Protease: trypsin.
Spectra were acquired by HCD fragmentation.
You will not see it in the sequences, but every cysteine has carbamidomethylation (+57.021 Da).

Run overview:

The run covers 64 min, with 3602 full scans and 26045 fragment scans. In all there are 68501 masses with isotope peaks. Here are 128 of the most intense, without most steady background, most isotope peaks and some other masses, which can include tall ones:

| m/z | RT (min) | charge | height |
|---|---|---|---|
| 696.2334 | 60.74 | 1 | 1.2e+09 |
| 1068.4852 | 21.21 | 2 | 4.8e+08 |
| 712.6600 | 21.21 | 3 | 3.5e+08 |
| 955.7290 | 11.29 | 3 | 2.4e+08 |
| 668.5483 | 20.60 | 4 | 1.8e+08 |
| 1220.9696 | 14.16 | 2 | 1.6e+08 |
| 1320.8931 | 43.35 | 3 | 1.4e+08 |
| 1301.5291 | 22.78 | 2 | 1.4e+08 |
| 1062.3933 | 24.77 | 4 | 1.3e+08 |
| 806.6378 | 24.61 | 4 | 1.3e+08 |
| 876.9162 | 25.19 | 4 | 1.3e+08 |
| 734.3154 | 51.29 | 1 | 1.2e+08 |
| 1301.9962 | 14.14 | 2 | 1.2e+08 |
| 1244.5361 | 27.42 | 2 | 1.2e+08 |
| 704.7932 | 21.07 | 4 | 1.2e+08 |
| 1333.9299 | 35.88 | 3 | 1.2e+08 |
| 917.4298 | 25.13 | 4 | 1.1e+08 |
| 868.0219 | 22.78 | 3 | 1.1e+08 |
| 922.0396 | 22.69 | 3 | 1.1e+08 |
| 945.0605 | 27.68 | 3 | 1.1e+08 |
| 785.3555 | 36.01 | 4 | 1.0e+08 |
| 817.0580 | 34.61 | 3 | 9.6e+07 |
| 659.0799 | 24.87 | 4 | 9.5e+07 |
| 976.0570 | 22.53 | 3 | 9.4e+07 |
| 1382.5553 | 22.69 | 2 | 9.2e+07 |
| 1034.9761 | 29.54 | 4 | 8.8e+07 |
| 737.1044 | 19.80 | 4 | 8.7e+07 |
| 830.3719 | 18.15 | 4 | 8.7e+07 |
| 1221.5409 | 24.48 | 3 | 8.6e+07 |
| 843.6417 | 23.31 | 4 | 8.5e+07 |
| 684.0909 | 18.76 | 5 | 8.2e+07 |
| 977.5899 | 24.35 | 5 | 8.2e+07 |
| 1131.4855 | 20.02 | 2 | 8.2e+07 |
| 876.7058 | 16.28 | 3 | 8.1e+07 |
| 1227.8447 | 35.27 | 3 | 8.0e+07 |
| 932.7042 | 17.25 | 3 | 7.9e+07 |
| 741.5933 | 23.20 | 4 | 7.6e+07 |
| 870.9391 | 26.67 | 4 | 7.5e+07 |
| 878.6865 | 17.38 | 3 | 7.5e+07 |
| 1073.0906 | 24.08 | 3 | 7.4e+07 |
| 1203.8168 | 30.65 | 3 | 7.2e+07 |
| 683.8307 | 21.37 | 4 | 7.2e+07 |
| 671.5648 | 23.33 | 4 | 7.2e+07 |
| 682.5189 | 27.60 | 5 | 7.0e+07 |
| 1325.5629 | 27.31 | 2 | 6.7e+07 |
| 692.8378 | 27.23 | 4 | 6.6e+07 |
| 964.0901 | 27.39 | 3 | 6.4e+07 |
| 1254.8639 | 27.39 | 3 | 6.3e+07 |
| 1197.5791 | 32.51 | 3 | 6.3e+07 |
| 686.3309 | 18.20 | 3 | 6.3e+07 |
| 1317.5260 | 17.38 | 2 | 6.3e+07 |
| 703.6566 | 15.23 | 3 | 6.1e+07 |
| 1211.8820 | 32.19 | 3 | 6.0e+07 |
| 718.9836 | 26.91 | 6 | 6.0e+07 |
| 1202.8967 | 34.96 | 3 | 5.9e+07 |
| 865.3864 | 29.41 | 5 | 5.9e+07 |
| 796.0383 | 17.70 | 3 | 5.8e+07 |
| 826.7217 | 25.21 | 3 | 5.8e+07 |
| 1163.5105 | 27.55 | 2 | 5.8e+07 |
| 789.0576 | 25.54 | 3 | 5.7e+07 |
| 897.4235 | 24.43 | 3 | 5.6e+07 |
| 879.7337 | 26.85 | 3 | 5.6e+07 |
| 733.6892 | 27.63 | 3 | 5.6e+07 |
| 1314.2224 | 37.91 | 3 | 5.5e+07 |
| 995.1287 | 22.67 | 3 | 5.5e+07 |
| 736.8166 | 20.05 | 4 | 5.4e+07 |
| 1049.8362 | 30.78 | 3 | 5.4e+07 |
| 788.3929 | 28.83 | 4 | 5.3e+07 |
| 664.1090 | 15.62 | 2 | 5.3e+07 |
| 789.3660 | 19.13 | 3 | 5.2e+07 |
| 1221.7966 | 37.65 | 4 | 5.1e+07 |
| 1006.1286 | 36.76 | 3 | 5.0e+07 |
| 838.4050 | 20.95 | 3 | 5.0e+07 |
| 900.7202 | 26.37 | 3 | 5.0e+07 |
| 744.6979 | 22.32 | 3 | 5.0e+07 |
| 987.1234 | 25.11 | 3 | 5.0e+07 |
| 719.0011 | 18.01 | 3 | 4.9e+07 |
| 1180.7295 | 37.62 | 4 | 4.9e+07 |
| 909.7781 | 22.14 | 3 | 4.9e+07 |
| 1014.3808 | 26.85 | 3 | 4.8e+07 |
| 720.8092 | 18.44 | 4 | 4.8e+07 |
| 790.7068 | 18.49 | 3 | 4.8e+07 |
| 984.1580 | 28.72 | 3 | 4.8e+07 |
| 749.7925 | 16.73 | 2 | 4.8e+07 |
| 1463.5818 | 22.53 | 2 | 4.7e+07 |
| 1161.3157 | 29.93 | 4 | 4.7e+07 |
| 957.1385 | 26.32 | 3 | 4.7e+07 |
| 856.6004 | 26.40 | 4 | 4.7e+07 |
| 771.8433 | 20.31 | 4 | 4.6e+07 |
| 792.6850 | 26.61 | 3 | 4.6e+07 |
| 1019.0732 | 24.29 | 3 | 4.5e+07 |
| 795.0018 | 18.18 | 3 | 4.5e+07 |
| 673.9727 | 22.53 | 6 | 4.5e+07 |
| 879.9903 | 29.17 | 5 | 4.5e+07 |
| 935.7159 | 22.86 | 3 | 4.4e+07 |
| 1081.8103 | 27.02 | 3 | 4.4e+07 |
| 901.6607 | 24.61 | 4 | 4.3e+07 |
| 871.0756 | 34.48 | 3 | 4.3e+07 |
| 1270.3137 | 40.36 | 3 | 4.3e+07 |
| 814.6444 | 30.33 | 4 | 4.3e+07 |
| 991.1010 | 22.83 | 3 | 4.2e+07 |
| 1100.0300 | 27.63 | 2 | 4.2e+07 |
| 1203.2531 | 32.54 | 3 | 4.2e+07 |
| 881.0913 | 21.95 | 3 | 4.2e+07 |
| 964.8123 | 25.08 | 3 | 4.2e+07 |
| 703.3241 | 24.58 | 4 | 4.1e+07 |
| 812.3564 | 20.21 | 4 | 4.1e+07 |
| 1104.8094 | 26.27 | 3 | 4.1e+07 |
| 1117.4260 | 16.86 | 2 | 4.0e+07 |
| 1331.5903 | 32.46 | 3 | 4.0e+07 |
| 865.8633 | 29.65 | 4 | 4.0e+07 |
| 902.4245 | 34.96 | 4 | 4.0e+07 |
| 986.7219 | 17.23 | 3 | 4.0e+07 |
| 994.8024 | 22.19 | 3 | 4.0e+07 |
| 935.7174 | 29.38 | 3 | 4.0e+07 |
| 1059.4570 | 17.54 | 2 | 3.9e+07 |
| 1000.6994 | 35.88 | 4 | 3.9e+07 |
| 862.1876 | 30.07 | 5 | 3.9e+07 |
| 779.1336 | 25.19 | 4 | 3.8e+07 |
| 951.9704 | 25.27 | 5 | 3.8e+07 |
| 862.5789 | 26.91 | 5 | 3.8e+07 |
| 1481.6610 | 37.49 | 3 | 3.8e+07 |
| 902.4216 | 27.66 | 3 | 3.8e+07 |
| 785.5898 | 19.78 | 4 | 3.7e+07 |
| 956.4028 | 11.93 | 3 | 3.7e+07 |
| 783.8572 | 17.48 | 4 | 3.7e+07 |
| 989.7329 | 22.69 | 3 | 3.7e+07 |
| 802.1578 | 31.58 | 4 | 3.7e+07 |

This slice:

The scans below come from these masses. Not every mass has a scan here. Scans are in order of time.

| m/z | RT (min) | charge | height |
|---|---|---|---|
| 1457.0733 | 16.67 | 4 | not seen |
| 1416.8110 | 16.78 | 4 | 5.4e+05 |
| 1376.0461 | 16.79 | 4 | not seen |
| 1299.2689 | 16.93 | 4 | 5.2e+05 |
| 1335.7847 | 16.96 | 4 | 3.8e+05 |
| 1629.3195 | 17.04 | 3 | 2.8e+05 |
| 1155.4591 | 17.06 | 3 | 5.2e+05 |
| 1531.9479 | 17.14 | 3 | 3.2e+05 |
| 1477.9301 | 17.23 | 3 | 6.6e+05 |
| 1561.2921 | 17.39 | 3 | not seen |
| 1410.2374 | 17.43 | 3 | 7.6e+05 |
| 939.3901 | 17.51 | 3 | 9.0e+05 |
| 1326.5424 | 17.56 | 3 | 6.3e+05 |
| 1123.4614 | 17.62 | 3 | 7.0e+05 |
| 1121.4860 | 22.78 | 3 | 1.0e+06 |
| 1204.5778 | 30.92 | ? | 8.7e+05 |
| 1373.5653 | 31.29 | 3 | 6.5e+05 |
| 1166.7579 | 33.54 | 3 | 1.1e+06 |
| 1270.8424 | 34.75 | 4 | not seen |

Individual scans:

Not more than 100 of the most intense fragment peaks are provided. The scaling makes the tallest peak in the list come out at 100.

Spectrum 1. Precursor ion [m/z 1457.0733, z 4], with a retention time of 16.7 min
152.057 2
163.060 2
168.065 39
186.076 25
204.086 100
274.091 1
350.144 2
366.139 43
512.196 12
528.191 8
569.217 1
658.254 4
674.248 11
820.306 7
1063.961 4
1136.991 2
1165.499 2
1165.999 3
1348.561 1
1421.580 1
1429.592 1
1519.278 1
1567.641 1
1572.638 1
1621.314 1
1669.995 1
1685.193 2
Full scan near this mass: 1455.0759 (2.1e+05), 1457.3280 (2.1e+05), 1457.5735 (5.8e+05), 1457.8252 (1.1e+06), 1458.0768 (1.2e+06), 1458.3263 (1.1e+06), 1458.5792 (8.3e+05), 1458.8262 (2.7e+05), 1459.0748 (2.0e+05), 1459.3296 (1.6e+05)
Assignment: unknown

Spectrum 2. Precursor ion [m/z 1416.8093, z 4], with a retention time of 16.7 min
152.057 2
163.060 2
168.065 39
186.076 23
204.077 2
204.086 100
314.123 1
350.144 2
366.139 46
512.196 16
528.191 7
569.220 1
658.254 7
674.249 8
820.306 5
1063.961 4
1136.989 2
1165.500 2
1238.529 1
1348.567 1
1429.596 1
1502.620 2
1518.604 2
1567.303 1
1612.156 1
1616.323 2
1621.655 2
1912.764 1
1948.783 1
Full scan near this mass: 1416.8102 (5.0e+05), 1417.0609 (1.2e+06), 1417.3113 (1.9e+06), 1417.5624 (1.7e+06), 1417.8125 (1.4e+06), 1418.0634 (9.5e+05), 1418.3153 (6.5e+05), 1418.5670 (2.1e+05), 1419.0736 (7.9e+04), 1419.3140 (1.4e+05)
Assignment: unidentified

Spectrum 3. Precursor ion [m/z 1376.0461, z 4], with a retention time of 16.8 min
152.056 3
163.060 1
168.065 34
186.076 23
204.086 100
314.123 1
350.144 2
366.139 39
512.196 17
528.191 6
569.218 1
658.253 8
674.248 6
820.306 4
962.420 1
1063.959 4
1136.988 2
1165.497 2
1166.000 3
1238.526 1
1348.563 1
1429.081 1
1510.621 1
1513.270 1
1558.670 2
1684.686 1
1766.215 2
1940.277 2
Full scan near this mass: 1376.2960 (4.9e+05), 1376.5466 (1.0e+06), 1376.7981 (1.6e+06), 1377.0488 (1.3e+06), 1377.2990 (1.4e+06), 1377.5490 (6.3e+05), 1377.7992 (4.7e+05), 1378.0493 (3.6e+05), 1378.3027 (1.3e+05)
Assignment: unassigned

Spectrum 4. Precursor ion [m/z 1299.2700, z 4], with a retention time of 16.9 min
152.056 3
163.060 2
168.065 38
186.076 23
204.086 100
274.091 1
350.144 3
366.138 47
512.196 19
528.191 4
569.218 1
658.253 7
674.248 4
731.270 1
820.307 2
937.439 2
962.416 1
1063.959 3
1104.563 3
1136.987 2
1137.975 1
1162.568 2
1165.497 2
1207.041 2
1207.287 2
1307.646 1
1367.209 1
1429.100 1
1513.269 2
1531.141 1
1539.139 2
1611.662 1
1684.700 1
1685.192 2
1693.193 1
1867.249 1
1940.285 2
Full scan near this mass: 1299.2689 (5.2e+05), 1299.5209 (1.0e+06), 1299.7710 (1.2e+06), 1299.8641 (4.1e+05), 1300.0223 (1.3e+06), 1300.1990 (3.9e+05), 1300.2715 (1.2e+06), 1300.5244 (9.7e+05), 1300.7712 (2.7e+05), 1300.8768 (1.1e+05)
Assignment: no peptide assigned

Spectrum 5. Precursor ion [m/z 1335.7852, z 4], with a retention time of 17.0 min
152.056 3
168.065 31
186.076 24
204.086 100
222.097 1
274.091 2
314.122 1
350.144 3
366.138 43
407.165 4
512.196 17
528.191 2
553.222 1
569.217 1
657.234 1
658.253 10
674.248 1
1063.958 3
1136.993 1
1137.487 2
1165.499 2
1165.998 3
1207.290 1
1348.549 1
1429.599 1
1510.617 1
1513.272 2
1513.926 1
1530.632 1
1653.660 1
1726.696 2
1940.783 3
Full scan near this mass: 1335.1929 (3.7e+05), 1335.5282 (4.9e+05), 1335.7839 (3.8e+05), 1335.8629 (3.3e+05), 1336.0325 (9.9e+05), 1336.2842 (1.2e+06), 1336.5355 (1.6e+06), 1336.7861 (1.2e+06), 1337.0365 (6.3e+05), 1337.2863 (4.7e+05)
Assignment: unknown

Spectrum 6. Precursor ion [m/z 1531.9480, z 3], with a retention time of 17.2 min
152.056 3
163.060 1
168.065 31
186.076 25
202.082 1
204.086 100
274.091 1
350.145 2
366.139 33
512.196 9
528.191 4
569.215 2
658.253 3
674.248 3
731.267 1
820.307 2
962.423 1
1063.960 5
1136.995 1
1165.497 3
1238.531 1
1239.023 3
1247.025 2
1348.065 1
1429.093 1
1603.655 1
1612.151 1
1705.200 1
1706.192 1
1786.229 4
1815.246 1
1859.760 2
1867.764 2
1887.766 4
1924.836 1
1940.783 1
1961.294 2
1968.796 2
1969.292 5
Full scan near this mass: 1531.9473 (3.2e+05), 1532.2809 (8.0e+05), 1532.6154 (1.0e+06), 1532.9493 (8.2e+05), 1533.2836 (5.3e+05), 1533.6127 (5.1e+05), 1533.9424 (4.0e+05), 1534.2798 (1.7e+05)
Assignment: unassigned

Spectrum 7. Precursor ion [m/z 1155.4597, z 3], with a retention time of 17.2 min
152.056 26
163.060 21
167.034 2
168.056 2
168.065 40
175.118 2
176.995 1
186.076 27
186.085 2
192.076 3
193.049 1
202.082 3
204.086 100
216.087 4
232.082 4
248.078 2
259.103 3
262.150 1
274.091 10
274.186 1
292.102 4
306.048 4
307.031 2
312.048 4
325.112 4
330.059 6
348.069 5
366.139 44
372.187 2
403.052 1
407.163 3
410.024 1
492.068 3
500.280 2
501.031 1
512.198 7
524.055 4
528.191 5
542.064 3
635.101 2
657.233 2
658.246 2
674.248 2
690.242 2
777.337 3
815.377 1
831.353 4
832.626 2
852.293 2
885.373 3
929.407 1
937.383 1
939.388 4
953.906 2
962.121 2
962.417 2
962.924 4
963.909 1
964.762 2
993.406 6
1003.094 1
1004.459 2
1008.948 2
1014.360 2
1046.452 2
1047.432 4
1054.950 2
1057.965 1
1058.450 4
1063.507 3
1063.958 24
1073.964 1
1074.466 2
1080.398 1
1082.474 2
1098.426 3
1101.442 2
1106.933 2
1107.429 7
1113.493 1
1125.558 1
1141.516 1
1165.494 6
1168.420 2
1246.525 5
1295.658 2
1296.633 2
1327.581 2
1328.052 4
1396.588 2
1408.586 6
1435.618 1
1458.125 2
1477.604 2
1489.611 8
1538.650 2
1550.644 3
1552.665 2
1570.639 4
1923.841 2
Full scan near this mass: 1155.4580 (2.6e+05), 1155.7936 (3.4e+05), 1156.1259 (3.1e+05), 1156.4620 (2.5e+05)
Assignment: NSGLYTCQANNSASGHSR plus an N-glycan near 1541 Da; its composition is open
Estimated probability: 0.90
Marked peaks: 204.086 [oxonium HexNAc], 366.139 [oxonium HexHexNAc], 168.065 [oxonium HexNAc-2H2O], 186.076 [oxonium HexNAc-H2O], 1063.958 [Y1(2+)], 1408.586 [Y5(2+)], 1165.494 [Y2(2+)], 528.191 [oxonium Hex2HexNAc], 1246.525 [Y3(2+)], 939.388 [Y5(3+)], 831.353 [Y3(3+)], 777.337 [Y2(3+)], 259.103 [b3], 885.373 [Y4(3+)], 202.082 [b2], 372.187 [b4], 1552.665 [y14], 175.118 [y1], 186.085 [int AN], 962.417 [Y0(2+)], 1923.841 [Y0], 262.150 [y2], 929.407 [y9], 815.377 [y8]

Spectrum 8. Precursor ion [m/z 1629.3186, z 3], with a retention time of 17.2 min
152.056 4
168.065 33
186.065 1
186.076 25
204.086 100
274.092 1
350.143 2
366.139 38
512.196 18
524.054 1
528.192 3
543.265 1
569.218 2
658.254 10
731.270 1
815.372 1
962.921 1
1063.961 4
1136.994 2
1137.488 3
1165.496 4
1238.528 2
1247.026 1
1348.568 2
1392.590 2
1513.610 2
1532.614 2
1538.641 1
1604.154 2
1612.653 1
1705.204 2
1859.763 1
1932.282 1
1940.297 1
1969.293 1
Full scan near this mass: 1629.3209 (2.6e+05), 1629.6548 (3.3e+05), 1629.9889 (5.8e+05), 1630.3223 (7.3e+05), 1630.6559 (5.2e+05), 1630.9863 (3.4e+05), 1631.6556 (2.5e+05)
Assignment: no peptide assigned

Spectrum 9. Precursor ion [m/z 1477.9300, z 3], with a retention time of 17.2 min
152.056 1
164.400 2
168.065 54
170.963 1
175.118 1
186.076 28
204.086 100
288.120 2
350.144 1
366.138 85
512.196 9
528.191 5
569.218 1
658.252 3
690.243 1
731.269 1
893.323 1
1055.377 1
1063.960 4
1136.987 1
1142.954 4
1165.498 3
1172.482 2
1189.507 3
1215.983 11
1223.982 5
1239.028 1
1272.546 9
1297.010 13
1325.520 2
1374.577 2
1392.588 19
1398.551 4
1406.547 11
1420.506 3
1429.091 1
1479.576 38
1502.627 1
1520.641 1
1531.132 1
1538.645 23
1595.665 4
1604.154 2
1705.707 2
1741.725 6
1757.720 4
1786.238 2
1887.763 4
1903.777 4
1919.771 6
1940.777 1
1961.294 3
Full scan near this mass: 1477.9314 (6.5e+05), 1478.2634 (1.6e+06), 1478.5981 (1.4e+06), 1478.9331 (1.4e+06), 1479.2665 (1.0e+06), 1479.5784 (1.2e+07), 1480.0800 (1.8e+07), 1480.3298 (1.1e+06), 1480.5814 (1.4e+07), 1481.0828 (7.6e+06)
Assignment: no confident match

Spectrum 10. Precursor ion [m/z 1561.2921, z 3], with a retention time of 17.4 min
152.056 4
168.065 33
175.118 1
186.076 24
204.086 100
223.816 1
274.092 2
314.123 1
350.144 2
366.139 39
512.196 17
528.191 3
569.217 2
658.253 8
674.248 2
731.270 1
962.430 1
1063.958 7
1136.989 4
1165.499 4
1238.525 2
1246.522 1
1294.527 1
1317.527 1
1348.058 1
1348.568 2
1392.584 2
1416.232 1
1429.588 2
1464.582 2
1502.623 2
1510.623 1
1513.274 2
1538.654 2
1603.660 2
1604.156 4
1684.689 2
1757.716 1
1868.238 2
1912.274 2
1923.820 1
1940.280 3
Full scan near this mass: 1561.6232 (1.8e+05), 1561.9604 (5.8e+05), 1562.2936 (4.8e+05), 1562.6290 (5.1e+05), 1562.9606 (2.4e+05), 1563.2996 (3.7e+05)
Assignment: no reliable match

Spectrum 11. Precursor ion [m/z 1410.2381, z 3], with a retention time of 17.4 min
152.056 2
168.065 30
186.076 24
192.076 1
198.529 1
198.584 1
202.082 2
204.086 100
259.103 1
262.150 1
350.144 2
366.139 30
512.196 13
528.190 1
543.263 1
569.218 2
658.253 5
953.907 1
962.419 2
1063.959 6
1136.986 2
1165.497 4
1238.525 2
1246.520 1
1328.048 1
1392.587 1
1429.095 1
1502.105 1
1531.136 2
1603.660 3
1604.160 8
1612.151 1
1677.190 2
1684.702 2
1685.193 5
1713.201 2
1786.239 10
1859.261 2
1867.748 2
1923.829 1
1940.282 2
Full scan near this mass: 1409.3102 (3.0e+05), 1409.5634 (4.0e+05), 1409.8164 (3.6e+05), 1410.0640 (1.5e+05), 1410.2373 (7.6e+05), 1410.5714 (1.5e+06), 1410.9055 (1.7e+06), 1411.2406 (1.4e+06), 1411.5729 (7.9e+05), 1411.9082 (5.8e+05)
Assignment: NSGLYTCQANNSASGHSR carrying about 2305 Da of N-glycan of unsettled composition
Estimated probability: 0.90
Marked peaks: 204.086 [oxonium HexNAc], 366.139 [oxonium HexHexNAc], 168.065 [oxonium HexNAc-2H2O], 186.076 [oxonium HexNAc-H2O], 512.196 [oxonium HexHexNAcFuc], 1063.959 [Y1(2+)], 1165.497 [Y2(2+)], 1136.986 [Y1+Fuc(2+)], 962.419 [Y0(2+)], 1238.525 [Y2+Fuc(2+)], 202.082 [b2], 528.190 [oxonium Hex2HexNAc], 543.263 [y5], 259.103 [b3], 1246.520 [Y3(2+)], 262.150 [y2], 1923.829 [Y0]

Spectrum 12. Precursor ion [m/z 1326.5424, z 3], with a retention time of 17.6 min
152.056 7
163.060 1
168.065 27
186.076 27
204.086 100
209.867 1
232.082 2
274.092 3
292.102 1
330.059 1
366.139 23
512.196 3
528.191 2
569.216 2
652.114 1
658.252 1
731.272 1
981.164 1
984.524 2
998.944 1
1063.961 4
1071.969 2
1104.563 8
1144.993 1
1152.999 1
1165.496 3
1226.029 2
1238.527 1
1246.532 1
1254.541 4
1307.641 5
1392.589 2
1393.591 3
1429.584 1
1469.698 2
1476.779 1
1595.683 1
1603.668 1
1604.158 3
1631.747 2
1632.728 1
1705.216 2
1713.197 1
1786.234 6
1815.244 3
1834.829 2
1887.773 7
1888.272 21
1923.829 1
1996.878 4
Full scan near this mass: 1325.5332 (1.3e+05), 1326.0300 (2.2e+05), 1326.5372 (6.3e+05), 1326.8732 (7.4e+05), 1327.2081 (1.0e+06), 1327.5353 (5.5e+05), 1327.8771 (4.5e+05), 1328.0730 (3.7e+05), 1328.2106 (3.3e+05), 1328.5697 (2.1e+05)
Assignment: unknown

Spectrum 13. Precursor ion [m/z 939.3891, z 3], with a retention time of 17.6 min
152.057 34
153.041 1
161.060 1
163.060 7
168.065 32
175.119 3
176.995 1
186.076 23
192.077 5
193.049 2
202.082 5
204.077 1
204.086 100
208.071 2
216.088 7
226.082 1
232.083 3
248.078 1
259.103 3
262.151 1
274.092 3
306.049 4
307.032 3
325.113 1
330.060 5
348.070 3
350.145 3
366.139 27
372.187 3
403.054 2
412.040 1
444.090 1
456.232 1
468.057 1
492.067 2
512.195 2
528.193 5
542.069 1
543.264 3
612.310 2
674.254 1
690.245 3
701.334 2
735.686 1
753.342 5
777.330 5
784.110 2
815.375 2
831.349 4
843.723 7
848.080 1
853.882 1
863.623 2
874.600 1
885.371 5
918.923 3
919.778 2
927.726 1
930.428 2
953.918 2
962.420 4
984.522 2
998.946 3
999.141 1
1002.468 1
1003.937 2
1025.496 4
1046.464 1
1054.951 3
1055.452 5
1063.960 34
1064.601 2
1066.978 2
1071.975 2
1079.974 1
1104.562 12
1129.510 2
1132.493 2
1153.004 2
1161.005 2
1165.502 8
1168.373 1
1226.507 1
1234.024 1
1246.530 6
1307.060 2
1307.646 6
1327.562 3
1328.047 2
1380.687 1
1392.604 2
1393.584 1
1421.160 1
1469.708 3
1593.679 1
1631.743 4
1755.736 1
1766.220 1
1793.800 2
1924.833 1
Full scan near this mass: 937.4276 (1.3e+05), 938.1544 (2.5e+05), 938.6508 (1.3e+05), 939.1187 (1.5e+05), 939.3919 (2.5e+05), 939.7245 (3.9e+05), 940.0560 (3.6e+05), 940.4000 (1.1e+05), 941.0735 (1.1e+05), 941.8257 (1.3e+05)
Assignment: NSGLYTCQANNSASGHSR plus an N-glycan near 892 Da; its composition is open
Estimated probability: 0.90
Marked peaks: 204.086 [oxonium HexNAc], 1063.960 [Y1(2+)], 168.065 [oxonium HexNAc-2H2O], 366.139 [oxonium HexHexNAc], 186.076 [oxonium HexNAc-H2O], 1165.502 [Y2(2+)], 1246.530 [Y3(2+)], 528.193 [oxonium Hex2HexNAc], 202.082 [b2], 885.371 [Y4(3+)], 777.330 [Y2(3+)], 962.420 [Y0(2+)], 831.349 [Y3(3+)], 259.103 [b3], 1327.562 [Y4(2+)], 372.187 [b4], 543.264 [y5], 175.119 [y1], 815.375 [y8], 701.334 [y7], 456.232 [y4], 262.151 [y2]

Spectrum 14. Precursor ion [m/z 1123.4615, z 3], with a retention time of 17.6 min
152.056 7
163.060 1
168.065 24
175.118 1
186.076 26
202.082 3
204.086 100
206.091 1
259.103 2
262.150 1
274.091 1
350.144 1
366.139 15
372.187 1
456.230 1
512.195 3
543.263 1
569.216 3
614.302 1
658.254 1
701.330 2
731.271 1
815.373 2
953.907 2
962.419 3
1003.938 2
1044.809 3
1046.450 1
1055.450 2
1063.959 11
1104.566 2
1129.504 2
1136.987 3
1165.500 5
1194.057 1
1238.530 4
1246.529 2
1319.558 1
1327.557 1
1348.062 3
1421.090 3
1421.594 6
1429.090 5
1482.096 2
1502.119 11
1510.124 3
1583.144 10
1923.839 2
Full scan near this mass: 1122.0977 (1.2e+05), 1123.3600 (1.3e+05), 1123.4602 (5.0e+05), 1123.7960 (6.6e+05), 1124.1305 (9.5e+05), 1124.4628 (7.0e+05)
Assignment: NSGLYTCQAN(HexNAc4Hex3Fuc1)NSASGHSR
Estimated probability: 0.90
Marked peaks: 204.086 [oxonium HexNAc], 186.076 [oxonium HexNAc-H2O], 168.065 [oxonium HexNAc-2H2O], 366.139 [oxonium HexHexNAc], 1063.959 [Y1(2+)], 1165.500 [Y2(2+)], 1238.530 [Y2+Fuc(2+)], 1136.987 [Y1+Fuc(2+)], 962.419 [Y0(2+)], 512.195 [oxonium HexHexNAcFuc], 202.082 [b2], 259.103 [b3], 1923.839 [Y0], 1246.529 [Y3(2+)], 815.373 [y8], 701.330 [y7], 262.150 [y2], 372.187 [b4], 175.118 [y1], 543.263 [y5], 1327.557 [Y4(2+)], 614.302 [y6], 456.230 [y4]

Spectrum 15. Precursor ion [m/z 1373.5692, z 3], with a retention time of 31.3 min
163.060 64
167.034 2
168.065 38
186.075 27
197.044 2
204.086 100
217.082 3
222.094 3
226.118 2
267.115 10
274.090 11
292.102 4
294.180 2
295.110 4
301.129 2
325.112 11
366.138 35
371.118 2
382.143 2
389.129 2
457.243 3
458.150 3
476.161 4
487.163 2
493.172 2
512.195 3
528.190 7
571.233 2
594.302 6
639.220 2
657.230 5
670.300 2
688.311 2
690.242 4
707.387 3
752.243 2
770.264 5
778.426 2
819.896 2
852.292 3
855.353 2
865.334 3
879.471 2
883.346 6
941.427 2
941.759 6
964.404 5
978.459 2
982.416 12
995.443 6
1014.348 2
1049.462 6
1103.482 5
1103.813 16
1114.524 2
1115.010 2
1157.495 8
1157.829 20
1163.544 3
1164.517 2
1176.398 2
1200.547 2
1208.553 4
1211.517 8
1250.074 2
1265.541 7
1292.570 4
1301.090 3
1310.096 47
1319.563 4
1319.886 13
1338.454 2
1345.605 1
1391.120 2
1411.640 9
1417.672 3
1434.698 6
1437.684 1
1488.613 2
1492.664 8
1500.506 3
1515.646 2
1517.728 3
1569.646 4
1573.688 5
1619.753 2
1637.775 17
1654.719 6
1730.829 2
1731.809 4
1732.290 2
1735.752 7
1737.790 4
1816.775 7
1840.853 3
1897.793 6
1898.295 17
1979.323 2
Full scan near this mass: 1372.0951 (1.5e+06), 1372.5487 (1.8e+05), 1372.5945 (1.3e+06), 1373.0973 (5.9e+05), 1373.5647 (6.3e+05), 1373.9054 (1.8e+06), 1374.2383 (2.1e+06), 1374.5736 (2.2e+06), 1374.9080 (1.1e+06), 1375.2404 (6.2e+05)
Assignment: MYSEGSDIVPQSNETALHYFK carrying about 1703 Da of N-glycan of unsettled composition
Estimated probability: 0.90
Marked peaks: 204.086 [oxonium HexNAc], 1310.096 [Y1(2+)], 168.065 [oxonium HexNAc-2H2O], 366.138 [oxonium HexHexNAc], 186.075 [oxonium HexNAc-H2O], 1103.813 [Y5(3+) iso1], 982.416 [b9], 267.115 [a2], 1411.640 [Y2(2+)], 1492.664 [Y3(2+)], 528.190 [oxonium Hex2HexNAc], 1654.719 [Y5(2+)], 1434.698 [y12], 1049.462 [Y4(3+)], 941.759 [Y2(3+) iso1], 594.302 [y4], 883.346 [b8], 995.443 [Y3(3+)], 1103.482 [Y5(3+)], 1573.688 [Y4(2+)], 770.264 [b7], 964.404 [b9-H2O], 1208.553 [Y0(2+)], 295.110 [b2], 707.387 [y5], 457.243 [y3], 1417.672 [y12-NH3], 217.082 [int SE], 865.334 [b8-H2O], 941.427 [Y2(3+)], 226.118 [int PQ], 301.129 [int HY], 855.353 [a8], 382.143 [b3], 879.471 [y7], 389.129 [int EGSD], 493.172 [b4-H2O], 294.180 [y2], 778.426 [y6]

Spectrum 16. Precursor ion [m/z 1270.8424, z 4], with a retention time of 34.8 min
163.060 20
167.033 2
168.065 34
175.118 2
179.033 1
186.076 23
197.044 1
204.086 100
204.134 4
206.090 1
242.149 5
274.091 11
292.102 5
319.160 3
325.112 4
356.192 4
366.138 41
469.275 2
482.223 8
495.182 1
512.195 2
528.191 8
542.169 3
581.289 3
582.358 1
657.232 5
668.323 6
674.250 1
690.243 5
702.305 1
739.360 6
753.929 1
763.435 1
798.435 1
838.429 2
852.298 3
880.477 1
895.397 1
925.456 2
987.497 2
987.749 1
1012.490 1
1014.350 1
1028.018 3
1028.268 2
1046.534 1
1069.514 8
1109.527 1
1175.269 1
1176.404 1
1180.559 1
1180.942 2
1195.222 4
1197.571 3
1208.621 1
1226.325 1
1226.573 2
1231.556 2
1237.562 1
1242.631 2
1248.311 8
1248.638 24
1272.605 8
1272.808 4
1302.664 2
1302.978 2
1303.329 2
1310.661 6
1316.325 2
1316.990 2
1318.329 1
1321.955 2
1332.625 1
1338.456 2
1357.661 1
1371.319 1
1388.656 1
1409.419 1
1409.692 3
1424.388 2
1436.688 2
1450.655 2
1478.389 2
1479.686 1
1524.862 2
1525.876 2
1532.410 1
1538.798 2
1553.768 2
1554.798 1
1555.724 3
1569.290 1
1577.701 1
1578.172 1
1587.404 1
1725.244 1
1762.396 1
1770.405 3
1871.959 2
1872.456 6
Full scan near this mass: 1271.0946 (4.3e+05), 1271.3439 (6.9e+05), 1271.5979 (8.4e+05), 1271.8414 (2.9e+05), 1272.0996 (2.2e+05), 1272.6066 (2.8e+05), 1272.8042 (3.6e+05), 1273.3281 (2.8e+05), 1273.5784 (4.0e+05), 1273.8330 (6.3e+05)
Assignment: IQNILSEKPTVTTVYANNGSVLQGSSVASVYDGK, glycosylated (about 1541 Da of glycan, composition uncertain)
Estimated probability: 0.90
Marked peaks: 204.086 [oxonium HexNAc], 366.138 [oxonium HexHexNAc], 168.065 [oxonium HexNAc-2H2O], 1248.638 [Y1(3+) iso1], 186.076 [oxonium HexNAc-H2O], 528.191 [oxonium Hex2HexNAc], 1248.311 [Y1(3+)], 482.223 [y4], 1069.514 [y11], 739.360 [y7], 1872.456 [Y1(2+) iso1], 668.323 [y6], 1310.661 [y13], 242.149 [b2], 204.134 [y2], 356.192 [b3], 319.160 [y3], 1197.571 [y12], 581.289 [y5], 1770.405 [Y0(2+)], 469.275 [b4], 1871.959 [Y1(2+)], 838.429 [y8], 925.456 [y9], 1525.876 [b14 iso1], 1553.768 [y16], 1524.862 [b14], 1012.490 [y10], 582.358 [b5], 798.435 [b7], 753.929 [b14-H2O(2+)]

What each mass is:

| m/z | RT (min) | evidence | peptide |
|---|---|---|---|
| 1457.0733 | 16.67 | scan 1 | unassigned |
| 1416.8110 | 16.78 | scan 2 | unassigned |
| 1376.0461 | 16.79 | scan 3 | unassigned |
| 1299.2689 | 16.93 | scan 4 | unassigned |
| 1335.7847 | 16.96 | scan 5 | unassigned |
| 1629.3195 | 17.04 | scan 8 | unassigned |
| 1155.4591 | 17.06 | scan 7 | NSGLYTCQANNSASGHSR carrying about 1541 Da of N-glycan of unsettled composition |
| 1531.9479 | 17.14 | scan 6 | unassigned |
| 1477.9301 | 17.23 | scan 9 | unassigned |
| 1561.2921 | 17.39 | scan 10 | unassigned |
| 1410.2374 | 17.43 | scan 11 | NSGLYTCQANNSASGHSR, glycosylated (about 2305 Da of glycan, composition uncertain) |
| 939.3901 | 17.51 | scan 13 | NSGLYTCQANNSASGHSR plus an N-glycan near 892 Da; its composition is open |
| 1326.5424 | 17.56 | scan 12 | unassigned |
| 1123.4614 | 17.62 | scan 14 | NSGLYTCQAN(HexNAc4Hex3Fuc1)NSASGHSR |
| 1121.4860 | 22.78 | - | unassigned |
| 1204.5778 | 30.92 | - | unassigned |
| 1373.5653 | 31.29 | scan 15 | MYSEGSDIVPQSNETALHYFK, glycosylated (about 1703 Da of glycan, composition uncertain) |
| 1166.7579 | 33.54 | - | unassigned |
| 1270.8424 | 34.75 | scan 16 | IQNILSEKPTVTTVYANNGSVLQGSSVASVYDGK carrying about 1541 Da of N-glycan of unsettled composition |